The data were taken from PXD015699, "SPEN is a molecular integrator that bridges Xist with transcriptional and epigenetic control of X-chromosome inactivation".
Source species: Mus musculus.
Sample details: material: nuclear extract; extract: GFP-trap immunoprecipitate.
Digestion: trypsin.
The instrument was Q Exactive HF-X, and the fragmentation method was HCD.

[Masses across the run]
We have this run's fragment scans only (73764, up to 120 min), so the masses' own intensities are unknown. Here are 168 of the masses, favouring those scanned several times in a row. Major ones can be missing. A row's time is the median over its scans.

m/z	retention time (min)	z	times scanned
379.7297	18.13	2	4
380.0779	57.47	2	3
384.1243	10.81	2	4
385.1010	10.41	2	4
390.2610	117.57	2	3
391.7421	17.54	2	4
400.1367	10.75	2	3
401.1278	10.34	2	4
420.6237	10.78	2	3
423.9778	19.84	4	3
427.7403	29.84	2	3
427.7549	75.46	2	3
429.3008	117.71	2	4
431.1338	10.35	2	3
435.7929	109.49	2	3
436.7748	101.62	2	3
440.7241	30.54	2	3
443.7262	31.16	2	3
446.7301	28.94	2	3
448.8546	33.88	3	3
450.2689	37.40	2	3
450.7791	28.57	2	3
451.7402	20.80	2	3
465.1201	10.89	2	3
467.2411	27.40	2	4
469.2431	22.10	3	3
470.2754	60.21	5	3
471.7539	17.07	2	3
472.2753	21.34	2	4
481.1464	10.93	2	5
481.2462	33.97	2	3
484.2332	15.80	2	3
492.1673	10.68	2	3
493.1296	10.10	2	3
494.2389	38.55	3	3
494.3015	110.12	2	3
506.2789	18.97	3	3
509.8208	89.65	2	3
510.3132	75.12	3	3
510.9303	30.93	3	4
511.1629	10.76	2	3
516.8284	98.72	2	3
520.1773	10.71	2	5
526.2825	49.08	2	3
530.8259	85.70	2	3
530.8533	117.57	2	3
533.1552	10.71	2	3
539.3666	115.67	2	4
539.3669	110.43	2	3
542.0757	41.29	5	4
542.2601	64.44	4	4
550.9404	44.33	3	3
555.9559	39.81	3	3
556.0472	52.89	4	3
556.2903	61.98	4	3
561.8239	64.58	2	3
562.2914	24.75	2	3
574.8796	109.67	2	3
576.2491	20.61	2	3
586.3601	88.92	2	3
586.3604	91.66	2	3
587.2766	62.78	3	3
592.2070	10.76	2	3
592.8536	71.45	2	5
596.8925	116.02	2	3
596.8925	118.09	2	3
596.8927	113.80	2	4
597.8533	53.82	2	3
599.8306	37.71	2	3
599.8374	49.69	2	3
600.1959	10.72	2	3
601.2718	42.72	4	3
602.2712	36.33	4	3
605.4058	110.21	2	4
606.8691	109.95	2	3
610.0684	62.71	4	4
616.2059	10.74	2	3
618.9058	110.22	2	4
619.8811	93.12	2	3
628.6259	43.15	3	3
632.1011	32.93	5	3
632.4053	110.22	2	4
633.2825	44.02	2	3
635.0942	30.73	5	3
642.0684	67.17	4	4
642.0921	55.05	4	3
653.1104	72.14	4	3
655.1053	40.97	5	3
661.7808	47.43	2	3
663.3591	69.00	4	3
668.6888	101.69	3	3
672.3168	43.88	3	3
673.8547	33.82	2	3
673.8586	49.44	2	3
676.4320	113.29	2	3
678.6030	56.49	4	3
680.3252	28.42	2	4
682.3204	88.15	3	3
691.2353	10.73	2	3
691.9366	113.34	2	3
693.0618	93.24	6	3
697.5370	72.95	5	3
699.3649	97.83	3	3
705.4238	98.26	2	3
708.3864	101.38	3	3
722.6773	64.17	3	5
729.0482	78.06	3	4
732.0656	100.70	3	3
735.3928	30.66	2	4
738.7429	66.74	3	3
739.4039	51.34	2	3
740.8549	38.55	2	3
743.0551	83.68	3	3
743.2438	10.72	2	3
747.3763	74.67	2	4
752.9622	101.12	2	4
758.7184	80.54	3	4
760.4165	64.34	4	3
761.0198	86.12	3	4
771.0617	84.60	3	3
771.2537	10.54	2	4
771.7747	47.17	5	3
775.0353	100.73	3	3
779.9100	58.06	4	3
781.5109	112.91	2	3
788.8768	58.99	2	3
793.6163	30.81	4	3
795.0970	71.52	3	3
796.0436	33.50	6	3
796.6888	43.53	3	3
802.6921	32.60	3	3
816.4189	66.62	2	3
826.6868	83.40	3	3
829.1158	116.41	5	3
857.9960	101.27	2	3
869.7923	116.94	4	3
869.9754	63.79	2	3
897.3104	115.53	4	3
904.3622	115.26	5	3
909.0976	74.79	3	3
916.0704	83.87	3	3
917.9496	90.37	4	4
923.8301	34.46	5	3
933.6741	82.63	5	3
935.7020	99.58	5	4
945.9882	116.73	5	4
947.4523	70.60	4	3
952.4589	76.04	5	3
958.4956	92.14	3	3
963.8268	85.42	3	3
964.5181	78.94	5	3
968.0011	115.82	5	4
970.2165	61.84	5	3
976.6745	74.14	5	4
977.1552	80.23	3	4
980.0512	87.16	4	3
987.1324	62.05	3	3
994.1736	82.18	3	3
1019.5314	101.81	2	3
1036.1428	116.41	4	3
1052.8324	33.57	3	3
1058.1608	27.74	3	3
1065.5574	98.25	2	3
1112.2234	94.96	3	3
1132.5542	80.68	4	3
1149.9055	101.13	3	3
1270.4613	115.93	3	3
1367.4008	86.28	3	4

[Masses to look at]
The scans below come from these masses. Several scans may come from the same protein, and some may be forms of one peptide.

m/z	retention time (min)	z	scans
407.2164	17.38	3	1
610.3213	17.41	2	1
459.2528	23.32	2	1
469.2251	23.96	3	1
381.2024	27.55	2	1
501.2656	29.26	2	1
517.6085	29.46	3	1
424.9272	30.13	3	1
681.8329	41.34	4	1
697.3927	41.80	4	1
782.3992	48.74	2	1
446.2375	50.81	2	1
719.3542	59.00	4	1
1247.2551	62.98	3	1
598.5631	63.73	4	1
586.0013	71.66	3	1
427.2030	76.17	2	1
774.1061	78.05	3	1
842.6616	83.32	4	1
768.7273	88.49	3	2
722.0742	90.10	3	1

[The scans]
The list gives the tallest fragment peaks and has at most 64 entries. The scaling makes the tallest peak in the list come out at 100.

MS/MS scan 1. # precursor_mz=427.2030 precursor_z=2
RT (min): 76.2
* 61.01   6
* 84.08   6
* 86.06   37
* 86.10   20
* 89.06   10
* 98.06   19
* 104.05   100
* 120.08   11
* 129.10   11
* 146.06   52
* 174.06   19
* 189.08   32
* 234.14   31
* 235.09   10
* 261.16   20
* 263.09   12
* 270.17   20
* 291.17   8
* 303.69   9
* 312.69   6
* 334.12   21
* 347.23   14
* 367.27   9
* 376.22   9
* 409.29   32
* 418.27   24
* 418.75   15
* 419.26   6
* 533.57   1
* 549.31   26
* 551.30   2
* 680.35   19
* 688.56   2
Ranked matches:
1) (+42.01)-MMMALSK (99%)
Protein: SWI/SNF-related matrix-associated actin-dependent regulator of chromatin subfamily B member 1 (Smarcb1, Q9Z0H3)
Fragment matches:
immonium K-NH3: 84.08
immonium L/I: 86.10
immonium M: 104.05
y1-H2O: 129.10
a1: 146.06
b1: 174.06
y2: 234.14
internal MM-CO: 235.09
internal MM: 263.09
internal MMA: 334.12
y3: 347.23
y4: 418.27
y5: 549.31
y6: 680.35

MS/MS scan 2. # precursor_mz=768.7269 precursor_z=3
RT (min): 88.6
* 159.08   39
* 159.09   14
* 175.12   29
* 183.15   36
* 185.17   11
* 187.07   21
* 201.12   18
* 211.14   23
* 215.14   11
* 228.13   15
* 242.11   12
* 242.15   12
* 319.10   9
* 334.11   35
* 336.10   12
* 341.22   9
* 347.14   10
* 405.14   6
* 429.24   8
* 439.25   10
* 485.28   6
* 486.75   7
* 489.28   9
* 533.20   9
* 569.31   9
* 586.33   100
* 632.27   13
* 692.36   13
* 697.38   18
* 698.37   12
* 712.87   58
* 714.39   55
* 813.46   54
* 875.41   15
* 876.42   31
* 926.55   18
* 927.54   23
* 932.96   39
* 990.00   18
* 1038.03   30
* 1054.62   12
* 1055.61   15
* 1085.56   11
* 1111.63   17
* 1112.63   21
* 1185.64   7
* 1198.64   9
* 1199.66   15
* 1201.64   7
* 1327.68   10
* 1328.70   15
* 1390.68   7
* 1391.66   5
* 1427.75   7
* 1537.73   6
Ranked matches:
1) SAAPLLDVFSSMLKDTTSQHR (90%)
Protein: Death-inducer obliterator 1 (Dido1, Q8C9B9)
Fragment matches:
b2: 159.08
y1: 175.12
y8++: 486.75
y18+++: 692.36
y15++: 876.42
b18++: 932.96
y18++: 1038.03
y9: 1085.56
y12: 1390.68
y13: 1537.73

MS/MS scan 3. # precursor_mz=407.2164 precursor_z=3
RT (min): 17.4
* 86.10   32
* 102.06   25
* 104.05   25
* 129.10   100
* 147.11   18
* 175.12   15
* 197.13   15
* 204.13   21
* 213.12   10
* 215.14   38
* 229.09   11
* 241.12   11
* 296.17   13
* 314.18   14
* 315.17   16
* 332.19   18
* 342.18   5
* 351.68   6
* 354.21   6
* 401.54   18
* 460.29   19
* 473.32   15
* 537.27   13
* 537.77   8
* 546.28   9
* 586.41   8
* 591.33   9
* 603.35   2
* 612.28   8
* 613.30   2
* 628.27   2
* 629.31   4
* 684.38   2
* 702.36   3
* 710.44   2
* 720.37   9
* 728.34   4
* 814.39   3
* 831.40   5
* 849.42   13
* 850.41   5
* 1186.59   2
Ranked matches:
1) KEIEEMKQGK (99%)
Protein: Probable ATP-dependent RNA helicase DDX46 (Ddx46, Q569Z5)
Fragment matches:
immonium L/I: 86.10
immonium E: 102.06
immonium M: 104.05
y1-H2O: 129.10
y1: 147.11
y2: 204.13
b2-NH3: 241.12
y5++: 296.17
y3-H2O: 314.18
y3-NH3: 315.17
y3: 332.19
y6-H2O++: 351.68
b3-NH3: 354.21
precursor-NH3+++: 401.54
y4: 460.29
b9++: 537.27
y9-NH3++: 537.77
y9++: 546.28
y5: 591.33
b5: 629.31
y6-H2O: 702.36
y6: 720.37
y7-H2O: 831.40
y7: 849.42

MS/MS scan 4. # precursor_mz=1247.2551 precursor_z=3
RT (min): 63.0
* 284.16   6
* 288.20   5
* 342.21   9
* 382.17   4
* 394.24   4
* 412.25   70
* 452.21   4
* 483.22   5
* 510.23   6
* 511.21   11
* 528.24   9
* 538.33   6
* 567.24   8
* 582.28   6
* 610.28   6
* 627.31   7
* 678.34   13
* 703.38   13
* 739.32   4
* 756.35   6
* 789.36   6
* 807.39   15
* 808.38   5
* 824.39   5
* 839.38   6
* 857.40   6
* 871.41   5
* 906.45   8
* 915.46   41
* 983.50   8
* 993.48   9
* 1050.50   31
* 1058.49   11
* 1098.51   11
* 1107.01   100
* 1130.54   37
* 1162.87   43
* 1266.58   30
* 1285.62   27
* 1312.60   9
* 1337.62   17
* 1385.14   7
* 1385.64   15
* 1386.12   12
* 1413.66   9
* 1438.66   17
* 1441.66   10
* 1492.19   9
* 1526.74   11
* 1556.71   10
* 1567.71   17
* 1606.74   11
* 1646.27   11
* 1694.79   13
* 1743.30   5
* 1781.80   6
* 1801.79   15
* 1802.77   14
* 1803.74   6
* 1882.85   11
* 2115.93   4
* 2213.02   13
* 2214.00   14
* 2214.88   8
Ranked matches:
1) KNVPVSLEDSSEPTSSTVTDVETASEGSVESSSEIR (55%)
2) VGANGEVETLEQGELPPQEDSSWQKDPDYQPPAK isolated at M+1 (35%)
More than one peptide fits the precursor and some of the fragments.
Protein: Death-inducer obliterator 1 (Dido1, Q8C9B9), if the peptide is right
Fragment matches (best match):
internal PVS: 284.16
y2: 288.20
b3: 342.21
b5: 538.33
y6: 678.34
y7: 807.39
b17-NH3++: 871.41
y8: 906.45
y9: 993.48
y10: 1050.50
y12: 1266.58
b12: 1285.62
y13: 1337.62
y14: 1438.66
y15: 1567.71
y17: 1781.80
y18: 1882.85

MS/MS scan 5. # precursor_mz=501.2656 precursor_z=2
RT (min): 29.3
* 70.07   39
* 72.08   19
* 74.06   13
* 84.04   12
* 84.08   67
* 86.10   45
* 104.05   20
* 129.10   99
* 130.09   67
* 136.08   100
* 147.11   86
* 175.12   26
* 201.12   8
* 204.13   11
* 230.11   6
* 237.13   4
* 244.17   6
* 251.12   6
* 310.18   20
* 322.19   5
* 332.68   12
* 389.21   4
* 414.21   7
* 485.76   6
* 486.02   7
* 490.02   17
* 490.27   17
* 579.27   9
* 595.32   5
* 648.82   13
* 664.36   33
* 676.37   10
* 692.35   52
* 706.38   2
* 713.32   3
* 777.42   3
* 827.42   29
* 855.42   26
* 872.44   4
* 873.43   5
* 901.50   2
Ranked matches:
1) MFRGSLYK (45%)
2) other (55%)
Protein: SWI/SNF-related matrix-associated actin-dependent regulator of chromatin subfamily B member 1 (Smarcb1, Q9Z0H3), if the peptide is right
Fragment matches:
immonium K-NH3: 84.08
immonium L/I: 86.10
immonium M: 104.05
y1-H2O: 129.10
y1-NH3: 130.09
immonium Y: 136.08
y1: 147.11
internal SL: 201.12
a2: 251.12
y2: 310.18
b5: 579.27
a6: 664.36
b6: 692.35
y6-NH3: 706.38
a7: 827.42
b7: 855.42

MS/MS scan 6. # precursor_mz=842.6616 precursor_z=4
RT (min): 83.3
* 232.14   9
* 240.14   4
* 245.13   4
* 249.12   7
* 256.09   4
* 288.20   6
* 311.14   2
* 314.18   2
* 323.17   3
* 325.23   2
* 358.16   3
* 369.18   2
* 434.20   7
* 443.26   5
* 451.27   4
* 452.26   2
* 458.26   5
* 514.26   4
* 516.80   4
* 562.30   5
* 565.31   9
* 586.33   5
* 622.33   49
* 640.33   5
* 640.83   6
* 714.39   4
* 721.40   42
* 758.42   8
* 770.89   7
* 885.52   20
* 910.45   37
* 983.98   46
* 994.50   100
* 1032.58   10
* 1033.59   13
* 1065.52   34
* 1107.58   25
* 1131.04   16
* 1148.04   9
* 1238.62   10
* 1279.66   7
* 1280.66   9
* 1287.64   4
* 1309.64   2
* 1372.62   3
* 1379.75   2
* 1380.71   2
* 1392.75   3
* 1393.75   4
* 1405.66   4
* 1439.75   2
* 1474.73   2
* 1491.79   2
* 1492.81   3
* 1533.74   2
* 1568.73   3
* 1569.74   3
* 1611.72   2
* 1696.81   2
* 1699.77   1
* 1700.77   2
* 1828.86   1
Ranked matches:
1) TFGQKPVKFQLEDDGEFYMIGSEVGNYLR (99%)
Protein: SWI/SNF-related matrix-associated actin-dependent regulator of chromatin subfamily B member 1 (Smarcb1, Q9Z0H3)
Fragment matches:
internal MI: 245.13
b2: 249.12
y2: 288.20
internal FY: 311.14
internal GQK: 314.18
internal KPV: 325.23
internal LED: 358.16
b4: 434.20
b5: 562.30
y4: 565.31
y5: 622.33
y6: 721.40
b7: 758.42
b16++: 910.45
b17++: 983.98
y9: 994.50
b9: 1033.59
b18++: 1065.52
y10: 1107.58
b19++: 1131.04
y11: 1238.62

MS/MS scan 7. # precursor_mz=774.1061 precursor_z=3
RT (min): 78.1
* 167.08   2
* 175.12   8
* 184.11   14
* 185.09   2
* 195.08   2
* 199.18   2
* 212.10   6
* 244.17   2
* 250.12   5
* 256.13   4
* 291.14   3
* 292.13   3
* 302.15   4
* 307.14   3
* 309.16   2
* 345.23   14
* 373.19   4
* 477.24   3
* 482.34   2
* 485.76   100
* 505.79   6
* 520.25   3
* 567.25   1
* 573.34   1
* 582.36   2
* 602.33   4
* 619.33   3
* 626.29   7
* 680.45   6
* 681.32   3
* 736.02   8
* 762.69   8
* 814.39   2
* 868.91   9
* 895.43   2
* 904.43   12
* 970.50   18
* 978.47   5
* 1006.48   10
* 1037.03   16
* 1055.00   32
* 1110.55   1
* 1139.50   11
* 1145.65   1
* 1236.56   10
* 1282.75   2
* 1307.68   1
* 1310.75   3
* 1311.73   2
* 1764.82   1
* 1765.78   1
Ranked matches:
1) RVLLPTPPSTTFPPSFPLQPK (90%)
Protein: Death-inducer obliterator 1 (Dido1, Q8C9B9)
Fragment matches:
y2: 244.17
b4: 482.34
y9++: 505.79
b11-H2O++: 573.34
y5: 582.36
b6: 680.45
a12: 1282.75
b12: 1310.75
Another precursor seems to contribute: NPPGFAFVEFEDPRDAADAVR (3+, m/z 774.04): y1 175.12, b2 212.10, b3 309.16, y3 345.23, y6 602.33, y9 970.50

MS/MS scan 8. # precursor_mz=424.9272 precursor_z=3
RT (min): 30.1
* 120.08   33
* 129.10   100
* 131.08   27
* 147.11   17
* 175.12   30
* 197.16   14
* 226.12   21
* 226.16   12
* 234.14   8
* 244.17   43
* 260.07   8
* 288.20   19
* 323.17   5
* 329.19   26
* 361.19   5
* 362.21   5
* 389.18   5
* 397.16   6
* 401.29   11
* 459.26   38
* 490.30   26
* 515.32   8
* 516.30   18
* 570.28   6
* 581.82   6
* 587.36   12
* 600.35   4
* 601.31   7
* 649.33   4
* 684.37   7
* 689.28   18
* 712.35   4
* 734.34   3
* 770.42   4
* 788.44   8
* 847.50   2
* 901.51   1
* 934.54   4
Ranked matches:
1) KLPSGFKGTIPK (99%)
Protein: Death-inducer obliterator 1 (Dido1, Q8C9B9)
Fragment matches:
immonium F: 120.08
y1-H2O: 129.10
y1: 147.11
y2-H2O: 226.16
y2: 244.17
internal PSGF: 389.18
y9-NH3++: 459.26
y5: 515.32
y10++: 516.30
y8: 847.50
y9: 934.54
Another precursor seems to contribute: KTLFPPQPQSK (3+, m/z 424.24): y2 234.14, y3 362.21, b4 490.30, b5 587.36, y6 684.37

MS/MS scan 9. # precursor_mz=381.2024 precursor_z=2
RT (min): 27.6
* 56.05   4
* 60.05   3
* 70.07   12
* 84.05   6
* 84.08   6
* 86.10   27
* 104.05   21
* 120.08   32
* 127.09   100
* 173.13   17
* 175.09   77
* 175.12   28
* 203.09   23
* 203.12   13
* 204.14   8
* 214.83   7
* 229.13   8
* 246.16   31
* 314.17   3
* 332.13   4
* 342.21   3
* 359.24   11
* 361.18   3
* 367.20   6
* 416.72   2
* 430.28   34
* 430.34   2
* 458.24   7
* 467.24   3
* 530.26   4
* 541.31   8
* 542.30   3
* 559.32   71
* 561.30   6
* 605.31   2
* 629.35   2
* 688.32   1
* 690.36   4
Ranked matches:
1) AMEALAR (99%)
Protein: Probable ATP-dependent RNA helicase DDX46 (Ddx46, Q569Z5)
Fragment matches:
immonium E-H2O: 84.05
immonium L/I: 86.10
immonium M: 104.05
a2: 175.09
y1: 175.12
b2: 203.09
y2-NH3: 229.13
y2: 246.16
internal EAL: 314.17
b3: 332.13
y3-NH3: 342.21
y3: 359.24
y4: 430.28
y5-H2O: 541.31
y5: 559.32
y6: 690.36

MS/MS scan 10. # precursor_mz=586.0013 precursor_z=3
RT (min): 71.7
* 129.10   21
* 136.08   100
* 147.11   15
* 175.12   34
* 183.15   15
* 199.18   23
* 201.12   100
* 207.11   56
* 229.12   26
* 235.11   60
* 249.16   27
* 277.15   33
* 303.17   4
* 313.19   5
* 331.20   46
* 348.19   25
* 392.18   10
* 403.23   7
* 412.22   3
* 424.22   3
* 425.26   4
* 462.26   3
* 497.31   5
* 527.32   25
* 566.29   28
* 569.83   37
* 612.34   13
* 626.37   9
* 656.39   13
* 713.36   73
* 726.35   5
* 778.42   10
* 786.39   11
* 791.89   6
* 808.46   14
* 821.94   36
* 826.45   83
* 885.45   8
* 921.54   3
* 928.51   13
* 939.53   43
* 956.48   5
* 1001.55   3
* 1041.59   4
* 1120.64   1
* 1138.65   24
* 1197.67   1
Ranked matches:
1) DLYLIPLSAKDPVPSK (99%)
Protein: Death-inducer obliterator 1 (Dido1, Q8C9B9)
Fragment matches:
y1-H2O: 129.10
immonium Y: 136.08
y1: 147.11
a2: 201.12
b2: 229.12
y3-H2O: 313.19
y3: 331.20
b3: 392.18
internal AKDP: 412.22
y5: 527.32
y11++: 569.83
internal PLSAKD: 612.34
y12++: 626.37
y9: 928.51
y10: 1041.59
y11-H2O: 1120.64
y11: 1138.65

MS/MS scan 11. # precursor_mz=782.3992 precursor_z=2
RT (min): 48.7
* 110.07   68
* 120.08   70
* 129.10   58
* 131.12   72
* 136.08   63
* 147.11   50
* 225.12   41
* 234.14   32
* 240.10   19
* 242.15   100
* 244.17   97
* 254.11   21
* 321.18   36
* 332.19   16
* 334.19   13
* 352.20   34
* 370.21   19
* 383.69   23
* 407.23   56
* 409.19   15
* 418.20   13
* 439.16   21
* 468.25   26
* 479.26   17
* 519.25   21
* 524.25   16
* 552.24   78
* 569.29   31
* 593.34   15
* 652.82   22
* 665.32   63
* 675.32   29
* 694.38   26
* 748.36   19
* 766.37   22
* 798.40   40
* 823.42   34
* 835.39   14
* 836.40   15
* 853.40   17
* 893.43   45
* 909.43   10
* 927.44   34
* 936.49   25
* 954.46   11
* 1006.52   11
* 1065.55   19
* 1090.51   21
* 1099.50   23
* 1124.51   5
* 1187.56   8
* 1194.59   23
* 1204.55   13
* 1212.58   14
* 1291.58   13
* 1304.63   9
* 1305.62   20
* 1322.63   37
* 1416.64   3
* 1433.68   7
Ranked matches:
1) LQQEELETSVYPK (99%)
Protein: Death-inducer obliterator 1 (Dido1, Q8C9B9)
Fragment matches:
y1-H2O: 129.10
immonium Y: 136.08
y1: 147.11
b2-NH3: 225.12
b2: 242.15
y2: 244.17
b3-H2O: 352.20
b3: 370.21
y3: 407.23
y11-H2O++: 652.82
y6: 694.38
y7: 823.42
y9: 1065.55
y10: 1194.59
y11-H2O: 1304.63
y11-NH3: 1305.62
y12-NH3: 1433.68
Another precursor seems to contribute: HGDEIITSTTSNYETQTFSSK (3+, m/z 782.70): y2 234.14, y3 321.18, b4 439.16, y4 468.25, b5 552.24, y5 569.29, b6 665.32, b7 766.37, y7 798.40, b8 853.40, y8 927.44, y9 1090.51, y10 1204.55, y11 1291.58

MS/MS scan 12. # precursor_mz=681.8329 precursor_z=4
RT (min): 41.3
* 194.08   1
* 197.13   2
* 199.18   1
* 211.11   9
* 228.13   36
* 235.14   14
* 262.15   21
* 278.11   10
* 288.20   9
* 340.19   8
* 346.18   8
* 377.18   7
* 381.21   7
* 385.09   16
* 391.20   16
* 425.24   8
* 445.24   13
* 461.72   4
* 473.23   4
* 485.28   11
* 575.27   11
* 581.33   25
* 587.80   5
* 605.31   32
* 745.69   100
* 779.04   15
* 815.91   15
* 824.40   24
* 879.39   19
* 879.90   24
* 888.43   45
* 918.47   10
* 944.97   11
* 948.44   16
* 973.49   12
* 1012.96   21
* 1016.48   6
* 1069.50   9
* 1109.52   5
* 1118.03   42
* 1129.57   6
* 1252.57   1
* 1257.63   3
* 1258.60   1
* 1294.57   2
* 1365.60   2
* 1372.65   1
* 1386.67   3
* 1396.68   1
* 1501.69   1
Ranked matches:
1) LNYVPLEKQEEERQEGGQSESFK (90%)
Protein: Probable ATP-dependent RNA helicase DDX46 (Ddx46, Q569Z5)
Fragment matches:
b2-NH3: 211.11
b2: 228.13
internal PLE: 340.19
internal NYV: 377.18
y3: 381.21
b3: 391.20
y19+++: 745.69
y16++: 948.44
y17++: 1012.96
y18++: 1069.50
y19-NH3++: 1109.52
y19++: 1118.03

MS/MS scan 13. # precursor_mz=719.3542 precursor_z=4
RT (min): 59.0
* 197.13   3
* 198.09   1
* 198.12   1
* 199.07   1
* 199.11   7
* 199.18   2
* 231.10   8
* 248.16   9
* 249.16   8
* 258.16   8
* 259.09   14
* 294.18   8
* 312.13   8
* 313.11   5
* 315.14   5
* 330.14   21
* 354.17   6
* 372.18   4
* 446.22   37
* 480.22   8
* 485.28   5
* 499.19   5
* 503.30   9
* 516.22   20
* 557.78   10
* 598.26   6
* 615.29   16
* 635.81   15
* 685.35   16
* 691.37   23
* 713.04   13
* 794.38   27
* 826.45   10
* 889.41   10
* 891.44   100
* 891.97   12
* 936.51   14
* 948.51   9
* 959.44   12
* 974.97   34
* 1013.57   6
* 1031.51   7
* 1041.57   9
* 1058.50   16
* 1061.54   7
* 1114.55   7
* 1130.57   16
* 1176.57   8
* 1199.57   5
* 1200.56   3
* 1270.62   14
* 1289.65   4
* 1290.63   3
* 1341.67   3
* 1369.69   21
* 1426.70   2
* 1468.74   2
Ranked matches:
1) NSQWVPTLPNSSHHLDAVPCSTTINR (99%)
Protein: SWI/SNF-related matrix-associated actin-dependent regulator of chromatin subfamily B member 1 (Smarcb1, Q9Z0H3)
Fragment matches:
internal VP: 197.13
internal PT: 199.11
b3-H2O: 312.13
b3-NH3: 313.11
internal QW: 315.14
b3: 330.14
y8++: 446.22
y4-H2O: 485.28
b4-NH3: 499.19
y4: 503.30
b4: 516.22
b5-NH3: 598.26
b5: 615.29
y6: 691.37
y7: 794.38
y8: 891.44
y18++: 974.97
y19++: 1031.51
y10: 1061.54
y21++: 1130.57
y11: 1176.57
y12: 1289.65
y13: 1426.70

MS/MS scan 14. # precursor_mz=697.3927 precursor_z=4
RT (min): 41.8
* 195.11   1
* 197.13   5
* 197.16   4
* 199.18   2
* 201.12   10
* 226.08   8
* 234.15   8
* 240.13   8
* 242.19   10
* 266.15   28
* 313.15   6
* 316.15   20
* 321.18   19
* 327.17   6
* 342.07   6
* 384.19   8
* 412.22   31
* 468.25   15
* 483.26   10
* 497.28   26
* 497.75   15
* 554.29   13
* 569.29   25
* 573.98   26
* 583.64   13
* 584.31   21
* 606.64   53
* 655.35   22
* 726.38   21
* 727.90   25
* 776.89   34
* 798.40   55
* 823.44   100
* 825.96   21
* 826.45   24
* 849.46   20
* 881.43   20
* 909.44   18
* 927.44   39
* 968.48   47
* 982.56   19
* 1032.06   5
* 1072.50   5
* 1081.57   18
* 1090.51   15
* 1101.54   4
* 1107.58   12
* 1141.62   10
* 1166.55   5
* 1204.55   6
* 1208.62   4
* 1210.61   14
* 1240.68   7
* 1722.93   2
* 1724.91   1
Ranked matches:
1) KLPGSAAVVGVTRKPMSANVPAASPAPGR (90%)
Protein: Death-inducer obliterator 1 (Dido1, Q8C9B9)
Fragment matches:
internal PAA: 240.13
b2: 242.19
internal PAP: 266.15
internal PGSA: 313.15
internal PAAS: 327.17
internal PGSAA: 384.19
y9++: 412.22
internal PGSAAV: 483.26
y5: 497.28
y12++: 554.29
y6: 584.31
y7: 655.35
y8: 726.38
y9: 823.44
b20++: 982.56
y21++: 1032.06
y12: 1107.58
Another precursor seems to contribute: TVNKHGDEIITSTTSNYETQTFSSK (4+, m/z 697.84): b2 201.12, y2 234.15, y3 321.18, y4 468.25, y5 569.29, y7 798.40, y8 927.44, y9 1090.51, y10 1204.55, b11 1208.62

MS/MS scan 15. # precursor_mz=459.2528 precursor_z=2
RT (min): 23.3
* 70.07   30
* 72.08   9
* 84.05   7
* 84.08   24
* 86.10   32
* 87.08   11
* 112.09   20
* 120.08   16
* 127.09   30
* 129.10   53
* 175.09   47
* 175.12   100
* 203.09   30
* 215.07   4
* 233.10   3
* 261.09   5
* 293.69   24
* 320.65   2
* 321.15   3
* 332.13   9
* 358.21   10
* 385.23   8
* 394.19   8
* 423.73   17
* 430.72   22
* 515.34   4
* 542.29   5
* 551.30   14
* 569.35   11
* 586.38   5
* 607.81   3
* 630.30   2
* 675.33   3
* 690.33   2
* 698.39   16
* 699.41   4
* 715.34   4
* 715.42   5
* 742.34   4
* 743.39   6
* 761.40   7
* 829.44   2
Compared with scan 9, this peptide measures about 156.10 Da heavier. The peaks in common include that scan's b2, b3 and y1. Moved by the same mass: scan 9's y3 to 515.34 (y4 here), y4 to 586.38 (y5 here), y5 to 715.42 (y6 here).
Ranked matches:
1) AMEALARR (99%)
Protein: Probable ATP-dependent RNA helicase DDX46 (Ddx46, Q569Z5)
Fragment matches:
immonium E-H2O: 84.05
immonium L/I: 86.10
immonium R-NH3: 112.09
a2: 175.09
y1: 175.12
b2: 203.09
internal ME-CO: 233.10
internal ME: 261.09
y5++: 293.69
b3: 332.13
y6++: 358.21
y3-NH3: 385.23
y7++: 423.73
y4: 515.34
y5-NH3: 569.35
y5: 586.38
y6-NH3: 698.39
y6: 715.42
b7: 743.39
y7-NH3: 829.44

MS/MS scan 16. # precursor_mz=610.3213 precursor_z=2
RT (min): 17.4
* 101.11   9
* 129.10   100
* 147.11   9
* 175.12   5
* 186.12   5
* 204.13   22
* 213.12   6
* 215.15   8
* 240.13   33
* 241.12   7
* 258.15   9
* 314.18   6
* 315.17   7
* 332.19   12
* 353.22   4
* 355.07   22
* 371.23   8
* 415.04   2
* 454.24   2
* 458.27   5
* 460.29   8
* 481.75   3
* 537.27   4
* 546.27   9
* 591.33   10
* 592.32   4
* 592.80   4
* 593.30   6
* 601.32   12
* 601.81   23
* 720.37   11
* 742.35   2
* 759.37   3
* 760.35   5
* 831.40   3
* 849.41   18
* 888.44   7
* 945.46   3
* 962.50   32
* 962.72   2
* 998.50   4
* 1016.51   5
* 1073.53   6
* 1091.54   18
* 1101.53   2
Same neutral mass as scan 3, in a different charge state and at about the same time. Recurring here: that scan's y1, y2, y3, y4, y5, y6, y7 and y9++.
Ranked matches:
1) KEIEEMKQGK (99%)
Protein: Probable ATP-dependent RNA helicase DDX46 (Ddx46, Q569Z5)
Fragment matches:
a1: 101.11
y1-H2O: 129.10
y1: 147.11
y2-H2O: 186.12
y2: 204.13
b2-H2O: 240.13
b2-NH3: 241.12
b2: 258.15
y3-H2O: 314.18
y3: 332.19
b3-H2O: 353.22
b3: 371.23
y4: 460.29
y8++: 481.75
b9++: 537.27
y9++: 546.27
y5: 591.33
precursor-H2O++: 601.32
precursor-NH3++: 601.81
y6: 720.37
b6-H2O: 742.35
b6: 760.35
y7-H2O: 831.40
y7: 849.41
b7: 888.44
y8-NH3: 945.46
y8: 962.50
b8-H2O: 998.50
b8: 1016.51
b9: 1073.53
y9: 1091.54

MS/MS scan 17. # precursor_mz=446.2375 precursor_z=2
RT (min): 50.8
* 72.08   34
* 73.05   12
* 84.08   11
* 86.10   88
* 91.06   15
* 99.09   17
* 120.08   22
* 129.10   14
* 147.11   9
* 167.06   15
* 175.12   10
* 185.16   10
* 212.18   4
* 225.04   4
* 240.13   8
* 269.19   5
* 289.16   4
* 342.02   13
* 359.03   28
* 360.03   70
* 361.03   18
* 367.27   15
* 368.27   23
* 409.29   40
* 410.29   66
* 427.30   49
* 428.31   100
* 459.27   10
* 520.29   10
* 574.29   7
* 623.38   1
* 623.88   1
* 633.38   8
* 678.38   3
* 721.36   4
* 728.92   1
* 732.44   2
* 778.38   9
Ranked matches:
1) IGFDGLGGR (99%)
Protein: E3 ubiquitin-protein ligase TRAIP (Traip, Q8VIG6)
Fragment matches:
immonium L/I: 86.10
immonium F: 120.08
y1: 175.12
y3: 289.16
y5: 459.27
y6: 574.29
y7: 721.36
y8: 778.38

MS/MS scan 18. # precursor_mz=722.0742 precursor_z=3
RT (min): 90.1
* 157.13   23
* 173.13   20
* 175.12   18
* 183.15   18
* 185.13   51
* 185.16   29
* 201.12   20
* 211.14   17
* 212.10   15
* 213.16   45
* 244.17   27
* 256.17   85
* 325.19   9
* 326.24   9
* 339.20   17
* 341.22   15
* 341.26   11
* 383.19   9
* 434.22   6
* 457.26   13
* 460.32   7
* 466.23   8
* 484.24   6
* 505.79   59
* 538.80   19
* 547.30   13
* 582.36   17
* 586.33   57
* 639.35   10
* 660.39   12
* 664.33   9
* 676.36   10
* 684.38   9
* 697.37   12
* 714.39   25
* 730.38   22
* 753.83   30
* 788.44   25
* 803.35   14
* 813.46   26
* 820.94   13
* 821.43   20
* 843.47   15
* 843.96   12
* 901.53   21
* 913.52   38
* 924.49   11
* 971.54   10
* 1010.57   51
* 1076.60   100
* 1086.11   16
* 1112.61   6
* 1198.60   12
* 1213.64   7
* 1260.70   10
Against scan 7, the neutral mass is about 156.10 Da lighter. Shared peaks include scan 7's y2, y5 and y9++. Moved by the same mass: scan 7's b4 to 326.24 (b3 here).
Ranked matches:
1) VLLPTPPSTTFPPSFPLQPK (90%)
Protein: Death-inducer obliterator 1 (Dido1, Q8C9B9)
Fragment matches:
a2: 185.16
b2: 213.16
y2: 244.17
b3: 326.24
internal PLQ: 339.20
internal TPPS: 383.19
y8++: 457.26
internal PPSTT: 484.24
y9++: 505.79
y5: 582.36
y15++: 820.94
y8: 913.52
y9: 1010.57

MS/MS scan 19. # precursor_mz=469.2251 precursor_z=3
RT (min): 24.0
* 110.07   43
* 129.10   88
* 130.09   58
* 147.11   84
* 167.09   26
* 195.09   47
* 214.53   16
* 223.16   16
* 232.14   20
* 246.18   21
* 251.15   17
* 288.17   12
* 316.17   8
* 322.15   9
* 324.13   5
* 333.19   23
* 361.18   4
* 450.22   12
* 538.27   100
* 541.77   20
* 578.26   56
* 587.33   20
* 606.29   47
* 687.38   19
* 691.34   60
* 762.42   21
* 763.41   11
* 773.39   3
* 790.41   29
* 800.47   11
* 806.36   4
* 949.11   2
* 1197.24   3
Ranked matches:
1) GHEYRSPAFEGR (90%)
Protein: Death-inducer obliterator 1 (Dido1, Q8C9B9)
Fragment matches:
immonium H: 110.07
a2: 167.09
b2: 195.09
y2: 232.14
internal PAF: 316.17
b5++: 322.15
b3: 324.13
y3: 361.18
y11+++: 450.22
y9++: 541.77
y10++: 606.29

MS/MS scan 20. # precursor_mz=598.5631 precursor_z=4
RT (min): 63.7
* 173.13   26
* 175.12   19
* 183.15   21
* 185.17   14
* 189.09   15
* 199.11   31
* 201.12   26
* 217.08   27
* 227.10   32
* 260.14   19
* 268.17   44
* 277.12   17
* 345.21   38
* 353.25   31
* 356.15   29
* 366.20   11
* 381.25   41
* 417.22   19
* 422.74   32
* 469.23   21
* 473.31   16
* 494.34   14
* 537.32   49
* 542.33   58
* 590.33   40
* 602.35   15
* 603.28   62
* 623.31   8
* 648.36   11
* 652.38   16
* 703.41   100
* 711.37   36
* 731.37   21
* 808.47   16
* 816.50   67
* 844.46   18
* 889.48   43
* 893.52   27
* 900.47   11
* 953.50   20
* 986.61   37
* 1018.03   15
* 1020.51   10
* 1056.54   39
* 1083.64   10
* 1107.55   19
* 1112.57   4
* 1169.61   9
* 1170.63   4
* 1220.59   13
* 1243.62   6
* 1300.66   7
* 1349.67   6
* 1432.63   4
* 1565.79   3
Ranked matches:
1) MKPEELVSKELSMWTEKPTK (99%)
Protein: Death-inducer obliterator 1 (Dido1, Q8C9B9)
Fragment matches:
b2: 260.14
y3: 345.21
internal PEE: 356.15
internal PEEL: 469.23
y4: 473.31
y5: 602.35
y6: 703.41
y18+++: 711.37
y7: 889.48
y16++: 953.50
y17++: 1018.03
y8: 1020.51
y9: 1107.55
y11: 1349.67
Another precursor seems to contribute: ISEMEEELKMLPDLKADNQR (4+, m/z 598.05): y1 175.12, b2 201.12, y3 417.22, y5 603.28, y6 731.37, y7 844.46, y9 1056.54

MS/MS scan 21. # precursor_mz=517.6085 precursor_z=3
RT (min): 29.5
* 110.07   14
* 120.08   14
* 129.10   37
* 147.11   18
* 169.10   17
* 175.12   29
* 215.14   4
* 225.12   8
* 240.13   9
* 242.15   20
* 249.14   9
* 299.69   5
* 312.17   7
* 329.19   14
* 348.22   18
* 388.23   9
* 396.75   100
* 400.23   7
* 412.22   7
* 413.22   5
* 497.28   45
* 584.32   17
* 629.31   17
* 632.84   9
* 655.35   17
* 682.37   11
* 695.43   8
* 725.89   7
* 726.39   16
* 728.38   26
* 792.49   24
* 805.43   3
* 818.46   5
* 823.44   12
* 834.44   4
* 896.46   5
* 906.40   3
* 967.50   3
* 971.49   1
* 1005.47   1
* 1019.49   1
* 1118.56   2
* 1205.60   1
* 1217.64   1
Relative to scan 14, the neutral mass is about 1235.74 Da lighter. Recurring here: that scan's y5, y6, y7, y8, y9 and y9++.
Ranked matches:
1) KPMSANVPAASPAPGR (99%)
Protein: Death-inducer obliterator 1 (Dido1, Q8C9B9)
Fragment matches:
internal PA: 169.10
y1: 175.12
internal PAA: 240.13
y5++: 249.14
y3-NH3: 312.17
y3: 329.19
y4: 400.23
y9++: 412.22
b8++: 413.22
y5: 497.28
y6: 584.32
b6: 629.31
y7: 655.35
y8: 726.39
b7: 728.38
y9-H2O: 805.43
y9: 823.44
b9: 896.46
b10: 967.50
b13-NH3: 1205.60

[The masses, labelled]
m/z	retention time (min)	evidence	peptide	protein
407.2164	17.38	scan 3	KEIEEMKQGK	Ddx46
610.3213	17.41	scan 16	KEIEEMKQGK	Ddx46
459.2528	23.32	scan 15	AMEALARR	Ddx46
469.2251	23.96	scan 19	GHEYRSPAFEGR	Dido1
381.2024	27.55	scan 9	AMEALAR	Ddx46
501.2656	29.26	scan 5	MFRGSLYK (only a guess)	Smarcb1, if the peptide is right
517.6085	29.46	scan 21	KPMSANVPAASPAPGR	Dido1
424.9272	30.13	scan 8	KLPSGFKGTIPK	Dido1
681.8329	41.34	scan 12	LNYVPLEKQEEERQEGGQSESFK	Ddx46
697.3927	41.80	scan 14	KLPGSAAVVGVTRKPMSANVPAASPAPGR	Dido1
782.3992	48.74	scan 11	LQQEELETSVYPK	Dido1
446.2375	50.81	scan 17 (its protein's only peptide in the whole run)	IGFDGLGGR	Traip (rests on one peptide)
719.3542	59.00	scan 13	NSQWVPTLPNSSHHLDAVPCSTTINR	Smarcb1
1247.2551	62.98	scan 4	KNVPVSLEDSSEPTSSTVTDVETASEGSVESSSEIR (uncertain)	Dido1, if the peptide is right
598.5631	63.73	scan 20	MKPEELVSKELSMWTEKPTK	Dido1
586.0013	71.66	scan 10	DLYLIPLSAKDPVPSK	Dido1
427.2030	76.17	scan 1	(+42.01)-MMMALSK	Smarcb1
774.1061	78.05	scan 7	RVLLPTPPSTTFPPSFPLQPK	Dido1
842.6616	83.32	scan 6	TFGQKPVKFQLEDDGEFYMIGSEVGNYLR	Smarcb1
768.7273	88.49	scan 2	SAAPLLDVFSSMLKDTTSQHR	Dido1
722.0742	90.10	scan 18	VLLPTPPSTTFPPSFPLQPK	Dido1

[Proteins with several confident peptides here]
- Scans 1, 6 and 13: 3 peptides of SWI/SNF-related matrix-associated actin-dependent regulator of chromatin subfamily B member 1 (Smarcb1, Q9Z0H3). These scans cover residues 2-37 and 128-153 of its 385 residues. Scan 5 may belong here too.
- Scans 2, 7, 8, 10, 11, 14, 18, 19, 20 and 21: 10 peptides of Death-inducer obliterator 1 (Dido1, Q8C9B9). These scans cover residues 586-597, 624-652, 754-773, 822-842, 1153-1168, 1213-1225, 1663-1683 and 2087-2098 of its 2256 residues. Scan 4 may belong here too.
- Scans 3, 9, 12, 15 and 16: 4 peptides of Probable ATP-dependent RNA helicase DDX46 (Ddx46, Q569Z5). These scans cover residues 187-196, 566-573 and 909-931 of its 1032 residues.